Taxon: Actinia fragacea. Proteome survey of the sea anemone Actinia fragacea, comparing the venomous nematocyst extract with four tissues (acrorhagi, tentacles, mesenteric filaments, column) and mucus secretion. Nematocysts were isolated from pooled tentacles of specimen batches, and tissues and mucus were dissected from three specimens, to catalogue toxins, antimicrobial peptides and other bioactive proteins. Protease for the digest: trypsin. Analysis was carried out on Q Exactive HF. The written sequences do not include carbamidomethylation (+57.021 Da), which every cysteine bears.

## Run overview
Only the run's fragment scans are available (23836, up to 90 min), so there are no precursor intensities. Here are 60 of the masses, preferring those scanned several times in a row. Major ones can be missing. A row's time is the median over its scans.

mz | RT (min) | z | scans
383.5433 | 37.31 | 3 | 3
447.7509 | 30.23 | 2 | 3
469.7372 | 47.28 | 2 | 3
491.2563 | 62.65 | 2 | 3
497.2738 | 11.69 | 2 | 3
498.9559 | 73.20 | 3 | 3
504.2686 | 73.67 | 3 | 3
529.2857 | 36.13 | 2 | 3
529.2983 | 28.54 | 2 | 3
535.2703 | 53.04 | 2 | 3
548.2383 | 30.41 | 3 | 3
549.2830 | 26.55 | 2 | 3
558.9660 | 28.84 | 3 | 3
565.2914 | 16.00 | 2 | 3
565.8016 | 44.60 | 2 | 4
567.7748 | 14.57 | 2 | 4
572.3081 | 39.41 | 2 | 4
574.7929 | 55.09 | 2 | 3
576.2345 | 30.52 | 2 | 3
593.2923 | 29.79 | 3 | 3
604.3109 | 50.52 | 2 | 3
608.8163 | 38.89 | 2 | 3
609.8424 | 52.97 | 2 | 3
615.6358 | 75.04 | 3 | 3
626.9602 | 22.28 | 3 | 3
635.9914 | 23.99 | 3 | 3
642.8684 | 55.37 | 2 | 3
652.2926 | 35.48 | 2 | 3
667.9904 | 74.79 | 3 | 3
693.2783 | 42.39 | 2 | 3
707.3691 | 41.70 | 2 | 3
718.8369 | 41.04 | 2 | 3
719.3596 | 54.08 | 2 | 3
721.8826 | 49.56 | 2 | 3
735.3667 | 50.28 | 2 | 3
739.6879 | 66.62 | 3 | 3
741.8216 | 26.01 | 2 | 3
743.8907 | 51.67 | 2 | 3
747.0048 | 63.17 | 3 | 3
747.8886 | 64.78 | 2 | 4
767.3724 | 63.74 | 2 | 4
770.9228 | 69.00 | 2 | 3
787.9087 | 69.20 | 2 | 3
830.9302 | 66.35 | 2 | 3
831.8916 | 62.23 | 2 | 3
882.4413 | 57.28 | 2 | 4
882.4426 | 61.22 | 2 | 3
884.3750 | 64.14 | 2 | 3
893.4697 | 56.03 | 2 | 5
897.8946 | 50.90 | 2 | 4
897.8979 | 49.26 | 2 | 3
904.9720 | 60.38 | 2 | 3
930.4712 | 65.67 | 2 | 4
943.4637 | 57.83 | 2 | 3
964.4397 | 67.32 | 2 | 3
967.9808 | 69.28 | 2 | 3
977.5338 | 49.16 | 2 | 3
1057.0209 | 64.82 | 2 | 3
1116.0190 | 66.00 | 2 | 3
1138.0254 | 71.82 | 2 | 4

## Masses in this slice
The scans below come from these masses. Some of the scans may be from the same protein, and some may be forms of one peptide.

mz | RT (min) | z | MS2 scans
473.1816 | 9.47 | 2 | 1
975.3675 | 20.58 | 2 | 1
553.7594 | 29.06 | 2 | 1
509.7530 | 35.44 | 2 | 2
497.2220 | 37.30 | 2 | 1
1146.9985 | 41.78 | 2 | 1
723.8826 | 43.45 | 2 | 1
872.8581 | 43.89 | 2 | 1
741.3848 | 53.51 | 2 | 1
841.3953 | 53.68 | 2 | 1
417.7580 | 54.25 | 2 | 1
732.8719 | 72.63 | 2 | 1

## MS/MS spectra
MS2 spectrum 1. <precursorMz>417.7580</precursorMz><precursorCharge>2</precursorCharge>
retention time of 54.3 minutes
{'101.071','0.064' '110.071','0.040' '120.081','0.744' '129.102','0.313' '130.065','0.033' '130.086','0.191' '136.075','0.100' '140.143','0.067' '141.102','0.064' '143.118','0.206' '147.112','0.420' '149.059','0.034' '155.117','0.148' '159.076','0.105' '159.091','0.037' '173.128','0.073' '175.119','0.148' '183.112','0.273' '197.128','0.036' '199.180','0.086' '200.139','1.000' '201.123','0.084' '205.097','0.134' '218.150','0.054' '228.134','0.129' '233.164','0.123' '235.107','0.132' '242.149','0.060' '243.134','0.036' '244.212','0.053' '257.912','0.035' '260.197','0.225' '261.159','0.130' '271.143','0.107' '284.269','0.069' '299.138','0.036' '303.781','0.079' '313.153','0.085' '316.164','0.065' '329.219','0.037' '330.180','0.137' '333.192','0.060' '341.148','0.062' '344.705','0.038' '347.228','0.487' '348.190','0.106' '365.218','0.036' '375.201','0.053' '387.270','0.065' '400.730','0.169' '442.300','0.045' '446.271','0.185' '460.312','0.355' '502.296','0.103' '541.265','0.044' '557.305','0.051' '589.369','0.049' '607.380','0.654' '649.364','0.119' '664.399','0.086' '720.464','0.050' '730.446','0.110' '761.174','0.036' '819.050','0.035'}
Shortlist:
- NLFISLK, confident, 99%
Source protein: Fibronectin type III domain-containing protein-like (LOC116286544, A0A6P8GZP3, Actinia tenebrosa)
Annotated peaks: 147.112 = y1 +K | 260.197 = y2 +L | 347.228 = y3 +S | 460.312 = y4 +I | 607.380 = y5 +F | 720.464 = y6 +L | 228.134 = b2 +NL | 375.201 = b3 +F | 129.102 = y1-H2O | 130.086 = y1-NH3 | 329.219 = y3-H2O | 442.300 = y4-H2O | 589.369 = y5-H2O | 557.305 = b5-H2O | 200.139 = a2 | 173.128 = int IS-CO | 183.112 = int IS-H2O | 201.123 = int IS | 233.164 = int LF-CO | 261.159 = int LF | 330.180 = int FIS-H2O | 348.190 = int FIS | 120.081 = immonium F

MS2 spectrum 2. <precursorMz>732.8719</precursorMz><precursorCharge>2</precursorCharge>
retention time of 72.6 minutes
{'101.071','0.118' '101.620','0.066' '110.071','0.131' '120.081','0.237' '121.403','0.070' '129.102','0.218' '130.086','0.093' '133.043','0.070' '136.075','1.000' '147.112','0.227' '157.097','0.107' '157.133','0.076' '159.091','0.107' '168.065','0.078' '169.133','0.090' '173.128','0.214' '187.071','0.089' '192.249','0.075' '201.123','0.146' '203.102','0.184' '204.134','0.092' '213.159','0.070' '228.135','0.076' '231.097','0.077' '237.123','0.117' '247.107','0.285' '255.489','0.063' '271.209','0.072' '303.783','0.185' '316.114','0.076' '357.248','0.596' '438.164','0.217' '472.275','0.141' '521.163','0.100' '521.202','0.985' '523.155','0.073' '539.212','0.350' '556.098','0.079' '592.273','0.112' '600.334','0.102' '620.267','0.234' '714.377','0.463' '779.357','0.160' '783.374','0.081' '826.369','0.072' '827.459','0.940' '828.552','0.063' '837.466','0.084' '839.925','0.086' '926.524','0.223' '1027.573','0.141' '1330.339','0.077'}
Shortlist:
- [Gln->pyro-Glu]-QYYTVLNQDPLK, confident, 99%
Source protein: Ras GTPase-activating protein-binding protein 1-like (LOC116297612, A0A6P8I1S4, Actinia tenebrosa)
Annotated peaks: 147.112 = y1 +K | 357.248 = y3 +PL | 472.275 = y4 +D | 600.334 = y5 +Q | 714.377 = y6 +N | 827.459 = y7 +L | 926.524 = y8 +V | 1027.573 = y9 +T | 438.164 = b3 +[Gln->pyro-Glu]-QYY | 539.212 = b4 +T | 129.102 = y1-H2O | 130.086 = y1-NH3 | 521.202 = b4-H2O | 620.267 = b5-H2O | 247.107 = a2 | 173.128 = int TV-CO | 201.123 = int TV | 213.159 = int VL | 228.135 = int LN | 101.071 = immonium Q | 136.075 = immonium Y

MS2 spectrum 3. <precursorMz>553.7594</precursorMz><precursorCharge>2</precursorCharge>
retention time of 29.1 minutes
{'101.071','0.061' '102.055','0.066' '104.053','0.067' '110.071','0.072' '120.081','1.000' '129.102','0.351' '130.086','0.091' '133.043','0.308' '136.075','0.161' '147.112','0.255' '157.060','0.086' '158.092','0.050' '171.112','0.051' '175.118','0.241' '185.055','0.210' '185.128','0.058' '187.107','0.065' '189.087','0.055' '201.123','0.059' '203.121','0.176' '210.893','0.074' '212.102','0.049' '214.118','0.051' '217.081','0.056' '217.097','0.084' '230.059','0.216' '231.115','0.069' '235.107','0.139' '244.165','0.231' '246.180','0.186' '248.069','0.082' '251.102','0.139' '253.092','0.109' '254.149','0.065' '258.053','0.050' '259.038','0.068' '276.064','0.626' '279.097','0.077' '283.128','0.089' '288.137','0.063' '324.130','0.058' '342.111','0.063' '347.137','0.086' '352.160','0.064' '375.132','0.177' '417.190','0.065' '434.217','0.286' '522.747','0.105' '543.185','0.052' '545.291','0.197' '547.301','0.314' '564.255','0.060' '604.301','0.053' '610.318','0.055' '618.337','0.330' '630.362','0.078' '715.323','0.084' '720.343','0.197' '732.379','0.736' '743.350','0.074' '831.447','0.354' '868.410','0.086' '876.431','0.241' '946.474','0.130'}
Shortlist:
- CDVNAICVR, confident, 99%
Source protein: Fibropellin-1-like (LOC116299776, A0A6P8I8G8, Actinia tenebrosa)
Annotated peaks: 175.118 = y1 +R | 434.217 = y3 +CV | 547.301 = y4 +I | 618.337 = y5 +A | 732.379 = y6 +N | 831.447 = y7 +V | 946.474 = y8 +D | 276.064 = b2 +CD | 375.132 = b3 +V | 158.092 = y1-NH3 | 417.190 = y3-NH3 | 258.053 = b2-H2O | 543.185 = b5-NH3 | 133.043 = a1 | 248.069 = a2 | 347.137 = a3

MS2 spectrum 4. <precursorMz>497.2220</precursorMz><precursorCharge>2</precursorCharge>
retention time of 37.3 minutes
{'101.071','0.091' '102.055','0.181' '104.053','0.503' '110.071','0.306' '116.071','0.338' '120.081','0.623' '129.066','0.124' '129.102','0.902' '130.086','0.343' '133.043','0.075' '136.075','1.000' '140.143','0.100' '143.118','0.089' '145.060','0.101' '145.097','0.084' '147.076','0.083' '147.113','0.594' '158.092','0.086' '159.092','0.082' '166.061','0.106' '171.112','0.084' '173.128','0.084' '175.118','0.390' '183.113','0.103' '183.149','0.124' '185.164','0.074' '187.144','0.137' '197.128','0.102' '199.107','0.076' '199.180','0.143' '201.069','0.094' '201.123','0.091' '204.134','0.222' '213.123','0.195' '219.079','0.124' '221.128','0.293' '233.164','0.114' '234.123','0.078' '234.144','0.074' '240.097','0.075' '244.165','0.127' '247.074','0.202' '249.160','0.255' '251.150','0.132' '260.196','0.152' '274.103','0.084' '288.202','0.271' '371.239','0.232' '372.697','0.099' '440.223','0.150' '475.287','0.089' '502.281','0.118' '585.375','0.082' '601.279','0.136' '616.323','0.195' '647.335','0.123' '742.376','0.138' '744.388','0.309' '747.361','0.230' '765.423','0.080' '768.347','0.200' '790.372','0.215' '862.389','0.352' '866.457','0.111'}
Shortlist:
- MDMNMPVR, confident, 99%
Source protein: Heme-binding protein 1 (LOC116293997, A0A6P8HXH4, Actinia tenebrosa)
Annotated peaks: 175.118 = y1 +R | 371.239 = y3 +PV | 502.281 = y4 +M | 616.323 = y5 +N | 747.361 = y6 +M | 862.389 = y7 +D | 247.074 = b2 +MD | 158.092 = y1-NH3 | 219.079 = a2 | 104.053 = immonium M

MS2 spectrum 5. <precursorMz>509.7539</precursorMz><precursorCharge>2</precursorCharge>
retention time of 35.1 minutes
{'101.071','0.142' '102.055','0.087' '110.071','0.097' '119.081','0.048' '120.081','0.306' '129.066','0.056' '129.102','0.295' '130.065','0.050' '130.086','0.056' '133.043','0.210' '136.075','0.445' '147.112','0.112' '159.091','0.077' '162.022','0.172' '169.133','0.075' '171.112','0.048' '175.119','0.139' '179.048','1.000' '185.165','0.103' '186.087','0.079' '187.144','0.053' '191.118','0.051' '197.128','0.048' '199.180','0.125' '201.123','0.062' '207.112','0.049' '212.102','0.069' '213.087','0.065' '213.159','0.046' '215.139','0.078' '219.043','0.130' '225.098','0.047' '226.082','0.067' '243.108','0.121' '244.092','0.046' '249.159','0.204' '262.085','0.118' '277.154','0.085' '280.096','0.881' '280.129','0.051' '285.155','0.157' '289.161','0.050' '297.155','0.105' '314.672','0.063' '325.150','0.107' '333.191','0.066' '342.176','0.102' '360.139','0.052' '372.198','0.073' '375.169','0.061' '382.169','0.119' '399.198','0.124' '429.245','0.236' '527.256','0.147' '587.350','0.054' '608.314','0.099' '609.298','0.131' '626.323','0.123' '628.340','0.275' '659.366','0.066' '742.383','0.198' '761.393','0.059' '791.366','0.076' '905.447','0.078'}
Shortlist: no peptide assigned

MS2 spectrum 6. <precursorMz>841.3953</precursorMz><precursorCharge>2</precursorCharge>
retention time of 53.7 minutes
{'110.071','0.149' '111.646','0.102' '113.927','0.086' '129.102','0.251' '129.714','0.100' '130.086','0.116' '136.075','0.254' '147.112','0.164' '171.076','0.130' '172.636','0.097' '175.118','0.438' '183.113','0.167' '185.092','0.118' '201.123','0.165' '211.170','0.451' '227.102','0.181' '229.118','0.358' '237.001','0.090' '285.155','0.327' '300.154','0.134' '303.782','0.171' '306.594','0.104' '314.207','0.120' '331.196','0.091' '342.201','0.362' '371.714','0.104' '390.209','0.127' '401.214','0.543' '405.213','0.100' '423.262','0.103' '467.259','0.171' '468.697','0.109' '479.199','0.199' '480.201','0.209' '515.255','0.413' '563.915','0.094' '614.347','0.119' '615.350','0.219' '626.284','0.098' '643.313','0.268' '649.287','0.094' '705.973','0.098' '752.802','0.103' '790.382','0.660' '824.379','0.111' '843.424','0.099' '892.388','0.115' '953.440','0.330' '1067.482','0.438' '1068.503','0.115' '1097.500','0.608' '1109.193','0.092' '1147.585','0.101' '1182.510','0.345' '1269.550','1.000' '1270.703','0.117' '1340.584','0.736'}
Shortlist:
- LDIASDNYFQNPER, confident, 99%
Source protein: Defective in cullin neddylation protein (LOC116302542, A0A6P8IL88, Actinia tenebrosa)
Annotated peaks: 175.118 = y1 +R | 401.214 = y3 +PE | 515.255 = y4 +N | 643.313 = y5 +Q | 790.382 = y6 +F | 953.440 = y7 +Y | 1067.482 = y8 +N | 1182.510 = y9 +D | 1269.550 = y10 +S | 1340.584 = y11 +A | 229.118 = b2 +LD | 342.201 = b3 +I | 892.388 = b8 | 626.284 = y5-NH3 | 201.123 = a2 | 314.207 = a3 | 227.102 = int PE | 300.154 = int DIA | 136.075 = immonium Y

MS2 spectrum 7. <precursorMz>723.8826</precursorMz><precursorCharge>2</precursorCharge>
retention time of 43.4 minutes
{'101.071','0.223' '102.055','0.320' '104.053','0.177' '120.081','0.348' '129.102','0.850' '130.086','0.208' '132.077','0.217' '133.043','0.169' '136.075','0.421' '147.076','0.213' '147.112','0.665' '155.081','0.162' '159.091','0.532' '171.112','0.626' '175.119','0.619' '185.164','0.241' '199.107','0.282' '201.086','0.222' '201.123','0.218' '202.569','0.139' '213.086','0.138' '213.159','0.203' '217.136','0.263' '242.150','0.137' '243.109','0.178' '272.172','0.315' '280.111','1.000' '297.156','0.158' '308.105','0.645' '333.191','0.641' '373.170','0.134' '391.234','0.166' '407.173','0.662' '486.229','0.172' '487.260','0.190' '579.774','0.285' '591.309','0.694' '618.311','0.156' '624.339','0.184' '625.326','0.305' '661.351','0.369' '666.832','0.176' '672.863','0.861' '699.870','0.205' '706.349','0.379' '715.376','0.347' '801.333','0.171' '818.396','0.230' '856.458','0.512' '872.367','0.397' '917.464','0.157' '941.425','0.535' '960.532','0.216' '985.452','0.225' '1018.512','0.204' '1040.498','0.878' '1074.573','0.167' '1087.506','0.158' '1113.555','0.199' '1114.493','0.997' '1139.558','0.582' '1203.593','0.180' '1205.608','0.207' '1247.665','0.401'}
Shortlist: unassigned

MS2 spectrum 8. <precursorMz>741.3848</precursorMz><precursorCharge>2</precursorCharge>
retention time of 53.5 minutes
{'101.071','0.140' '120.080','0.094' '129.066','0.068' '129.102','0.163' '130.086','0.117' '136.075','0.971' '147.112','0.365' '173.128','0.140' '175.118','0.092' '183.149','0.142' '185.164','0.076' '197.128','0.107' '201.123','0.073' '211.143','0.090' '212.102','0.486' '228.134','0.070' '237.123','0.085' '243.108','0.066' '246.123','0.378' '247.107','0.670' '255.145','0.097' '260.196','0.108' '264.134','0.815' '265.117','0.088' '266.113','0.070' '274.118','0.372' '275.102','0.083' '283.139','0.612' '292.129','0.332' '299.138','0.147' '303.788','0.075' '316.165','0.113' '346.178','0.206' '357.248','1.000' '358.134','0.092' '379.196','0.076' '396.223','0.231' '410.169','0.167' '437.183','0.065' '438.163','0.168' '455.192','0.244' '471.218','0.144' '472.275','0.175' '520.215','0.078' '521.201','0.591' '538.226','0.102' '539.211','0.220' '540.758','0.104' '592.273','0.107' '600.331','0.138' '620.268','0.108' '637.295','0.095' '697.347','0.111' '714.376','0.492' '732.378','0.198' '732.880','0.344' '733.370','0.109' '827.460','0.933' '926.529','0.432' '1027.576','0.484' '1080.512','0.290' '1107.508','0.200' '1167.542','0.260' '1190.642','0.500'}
Compared with scan 2, this peptide measures about 17.03 Da heavier. Recurring here: that scan's y1, y3, y4, y5, y6, y7, y8 and y9. Shifted by that mass: scan 2's b3 to 455.192.
Shortlist:
- QYYTVLNQDPLK, confident, 99%
Source protein: Ras GTPase-activating protein-binding protein 1-like (LOC116297612, A0A6P8I1S4, Actinia tenebrosa)
Annotated peaks: 147.112 = y1 +K | 260.196 = y2 +L | 357.248 = y3 +P | 472.275 = y4 +D | 600.331 = y5 +Q | 714.376 = y6 +N | 827.460 = y7 +L | 926.529 = y8 +V | 1027.576 = y9 +T | 1190.642 = y10 +Y | 292.129 = b2 +QY | 455.192 = b3 +Y | 129.102 = y1-H2O | 130.086 = y1-NH3 | 697.347 = y6-NH3 | 274.118 = b2-H2O | 275.102 = b2-NH3 | 437.183 = b3-H2O | 438.163 = b3-NH3 | 538.226 = b4-H2O | 539.211 = b4-NH3 | 637.295 = b5-H2O | 1107.508 = b9-H2O | 101.071 = a1 | 264.134 = a2 | 732.378 = parent-H2O++ | 173.128 = int TV-CO | 183.149 = int PL-CO | 201.123 = int TV | 211.143 = int PL | 228.134 = int LN | 237.123 = int YT-CO | 243.108 = int NQ | 247.107 = int YT-H2O | 265.117 = int YT | 358.134 = int NQD | 471.218 = int LNQD | 136.075 = immonium Y | 732.880 = parent-H2O++ 13C

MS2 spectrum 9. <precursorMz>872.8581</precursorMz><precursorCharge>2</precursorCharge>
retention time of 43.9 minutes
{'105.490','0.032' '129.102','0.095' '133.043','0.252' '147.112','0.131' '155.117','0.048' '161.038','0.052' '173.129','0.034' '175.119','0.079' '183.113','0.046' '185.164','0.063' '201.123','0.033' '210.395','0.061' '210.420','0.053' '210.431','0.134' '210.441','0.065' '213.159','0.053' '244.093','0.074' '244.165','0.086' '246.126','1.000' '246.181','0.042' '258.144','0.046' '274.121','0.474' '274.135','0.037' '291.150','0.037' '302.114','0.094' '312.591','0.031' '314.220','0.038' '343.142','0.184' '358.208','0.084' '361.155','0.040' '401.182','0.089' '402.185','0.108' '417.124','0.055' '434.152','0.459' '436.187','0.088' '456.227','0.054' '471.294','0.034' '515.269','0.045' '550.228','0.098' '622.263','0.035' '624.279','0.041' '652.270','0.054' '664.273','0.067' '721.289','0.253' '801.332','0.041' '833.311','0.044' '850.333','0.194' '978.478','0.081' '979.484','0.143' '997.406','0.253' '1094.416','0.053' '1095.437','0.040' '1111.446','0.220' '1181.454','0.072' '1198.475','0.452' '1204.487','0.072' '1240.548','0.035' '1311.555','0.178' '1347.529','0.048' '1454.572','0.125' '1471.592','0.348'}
Shortlist:
- CICLSNFEGNNCEK, confident, 99%
Source protein: Fibropellin-1-like (LOC116299776, A0A6P8I8G8, Actinia tenebrosa)
Annotated peaks: 147.112 = y1 +K | 436.187 = y3 +CE | 550.228 = y4 +N | 664.273 = y5 +N | 721.289 = y6 +G | 850.333 = y7 +E | 997.406 = y8 +F | 1111.446 = y9 +N | 1198.475 = y10 +S | 1311.555 = y11 +L | 1471.592 = y12 +C | 274.121 = b2 +CI | 434.152 = b3 +C | 129.102 = y1-H2O | 258.144 = y2-H2O | 833.311 = y7-NH3 | 1094.416 = y9-NH3 | 1181.454 = y10-NH3 | 1454.572 = y12-NH3 | 133.043 = a1 | 246.126 = a2 | 173.129 = int LS-CO | 183.113 = int LS-H2O | 201.123 = int LS | 343.142 = int CLS-H2O | 361.155 = int CLS

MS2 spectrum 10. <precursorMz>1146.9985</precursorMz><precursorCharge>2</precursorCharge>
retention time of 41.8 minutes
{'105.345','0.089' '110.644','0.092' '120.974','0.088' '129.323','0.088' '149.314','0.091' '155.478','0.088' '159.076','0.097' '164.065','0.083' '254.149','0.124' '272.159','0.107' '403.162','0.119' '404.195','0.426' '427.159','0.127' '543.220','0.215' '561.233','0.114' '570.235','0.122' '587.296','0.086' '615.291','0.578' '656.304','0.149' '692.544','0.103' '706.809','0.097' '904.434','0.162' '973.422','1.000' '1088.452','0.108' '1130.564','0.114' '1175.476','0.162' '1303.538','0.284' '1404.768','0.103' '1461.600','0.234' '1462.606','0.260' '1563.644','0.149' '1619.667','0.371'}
Shortlist:
- GTLCELGTGTGASDPCTPNPCK, confident, 99%
Source protein: Fibropellin-1-like (LOC116299776, A0A6P8I8G8, Actinia tenebrosa)
Annotated peaks: 404.195 = y3 +PCK | 615.291 = y5 +PN | 973.422 = y8 +PCT | 1088.452 = y9 +D | 1175.476 = y10 +S | 1303.538 = y12 +GA | 1461.600 = y14 +GT | 1619.667 = y16 +GT | 159.076 = b2 +GT | 272.159 = b3 +L | 561.233 = b5 +CE | 254.149 = b3-H2O | 543.220 = b5-H2O | 656.304 = b6-H2O | 403.162 = int LCE | 570.235 = int PCTPN | 1462.606 = y14 13C

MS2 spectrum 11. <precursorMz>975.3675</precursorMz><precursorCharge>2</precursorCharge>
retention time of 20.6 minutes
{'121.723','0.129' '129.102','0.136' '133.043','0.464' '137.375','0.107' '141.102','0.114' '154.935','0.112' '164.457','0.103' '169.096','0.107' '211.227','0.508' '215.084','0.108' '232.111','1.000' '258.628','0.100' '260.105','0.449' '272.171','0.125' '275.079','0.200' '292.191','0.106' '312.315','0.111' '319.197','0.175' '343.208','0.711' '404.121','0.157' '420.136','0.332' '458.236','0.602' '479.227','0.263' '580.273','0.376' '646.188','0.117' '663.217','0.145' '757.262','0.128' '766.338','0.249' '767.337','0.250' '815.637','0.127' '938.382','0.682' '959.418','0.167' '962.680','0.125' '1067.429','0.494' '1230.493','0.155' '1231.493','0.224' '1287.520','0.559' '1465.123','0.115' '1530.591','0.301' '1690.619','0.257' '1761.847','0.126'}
Shortlist:
- CVCNEGYEGDGETCTAK, confident, 99%
Source protein: Fibropellin-1-like (LOC116299776, A0A6P8I8G8, Actinia tenebrosa)
Annotated peaks: 319.197 = y3 +TAK | 479.227 = y4 +C | 580.273 = y5 +T | 766.338 = y7 +GE | 938.382 = y9 +GD | 1067.429 = y10 +E | 1230.493 = y11 +Y | 1287.520 = y12 +G | 1530.591 = y14 +NE | 1690.619 = y15 +C | 260.105 = b2 +CV | 420.136 = b3 +C | 663.217 = b5 +NE | 129.102 = y1-H2O | 646.188 = b5-NH3 | 133.043 = a1 | 232.111 = a2 | 275.079 = int CN | 404.121 = int CNE | 1231.493 = y11 13C

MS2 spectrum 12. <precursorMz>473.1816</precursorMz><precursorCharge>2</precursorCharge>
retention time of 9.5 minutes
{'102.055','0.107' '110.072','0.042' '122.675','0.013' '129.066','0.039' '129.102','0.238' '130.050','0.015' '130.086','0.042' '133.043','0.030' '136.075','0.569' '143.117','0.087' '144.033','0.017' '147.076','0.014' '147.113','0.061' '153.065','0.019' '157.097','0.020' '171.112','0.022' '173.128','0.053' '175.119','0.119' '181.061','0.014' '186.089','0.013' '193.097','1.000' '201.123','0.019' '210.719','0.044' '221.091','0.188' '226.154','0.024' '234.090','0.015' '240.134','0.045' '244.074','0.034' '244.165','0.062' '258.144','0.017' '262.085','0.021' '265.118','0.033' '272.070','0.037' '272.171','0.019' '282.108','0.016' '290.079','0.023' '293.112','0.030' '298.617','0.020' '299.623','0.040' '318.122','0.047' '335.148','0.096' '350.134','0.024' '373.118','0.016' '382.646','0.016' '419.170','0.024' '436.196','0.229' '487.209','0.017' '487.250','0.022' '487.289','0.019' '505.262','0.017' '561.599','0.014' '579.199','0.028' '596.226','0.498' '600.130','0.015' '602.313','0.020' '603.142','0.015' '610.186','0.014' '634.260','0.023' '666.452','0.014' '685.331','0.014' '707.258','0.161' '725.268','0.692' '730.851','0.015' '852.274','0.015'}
Shortlist:
- GYECTCR, confident, 99%
Source protein: Fibropellin-1-like (LOC116299776, A0A6P8I8G8, Actinia tenebrosa)
Annotated peaks: 175.119 = y1 +R | 335.148 = y2 +C | 436.196 = y3 +T | 596.226 = y4 +C | 298.617 = y4++ | 725.268 = y5 +E | 221.091 = b2 +GY | 350.134 = b3 +E | 318.122 = y2-NH3 | 419.170 = y3-NH3 | 579.199 = y4-NH3 | 707.258 = y5-H2O | 193.097 = a2 | 234.090 = int CT-CO | 244.074 = int CT-H2O | 262.085 = int CT | 265.118 = int YE-CO | 272.070 = int EC-H2O | 290.079 = int EC | 293.112 = int YE | 102.055 = immonium E | 133.043 = immonium C(cam) | 136.075 = immonium Y

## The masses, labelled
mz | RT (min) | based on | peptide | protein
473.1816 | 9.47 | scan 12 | GYECTCR | Fibropellin-1-like (A0A6P8I8G8)
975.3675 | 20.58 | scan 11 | CVCNEGYEGDGETCTAK | Fibropellin-1-like (A0A6P8I8G8)
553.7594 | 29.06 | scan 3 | CDVNAICVR | Fibropellin-1-like (A0A6P8I8G8)
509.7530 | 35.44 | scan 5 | no label | -
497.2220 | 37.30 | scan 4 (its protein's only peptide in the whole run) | MDMNMPVR | Heme-binding protein 1 (A0A6P8HXH4) (rests on one peptide)
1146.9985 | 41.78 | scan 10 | GTLCELGTGTGASDPCTPNPCK | Fibropellin-1-like (A0A6P8I8G8)
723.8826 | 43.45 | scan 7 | no label | -
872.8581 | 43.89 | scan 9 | CICLSNFEGNNCEK | Fibropellin-1-like (A0A6P8I8G8)
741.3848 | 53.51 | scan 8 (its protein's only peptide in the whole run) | QYYTVLNQDPLK | Ras GTPase-activating protein-binding protein 1-like (A0A6P8I1S4) (rests on one peptide)
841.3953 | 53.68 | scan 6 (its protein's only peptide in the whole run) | LDIASDNYFQNPER | Defective in cullin neddylation protein (A0A6P8IL88) (rests on one peptide)
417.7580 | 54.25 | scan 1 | NLFISLK | Fibronectin type III domain-containing protein-like (A0A6P8GZP3)
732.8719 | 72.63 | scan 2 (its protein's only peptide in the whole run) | [Gln->pyro-Glu]-QYYTVLNQDPLK | Ras GTPase-activating protein-binding protein 1-like (A0A6P8I1S4) (rests on one peptide)

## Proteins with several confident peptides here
- Scans 3, 9, 10, 11 and 12: 5 peptides of Fibropellin-1-like (LOC116299776, A0A6P8I8G8, Actinia tenebrosa). These scans cover residues 192-198, 470-483, 537-553, 597-618 and 698-706 of its 794 residues.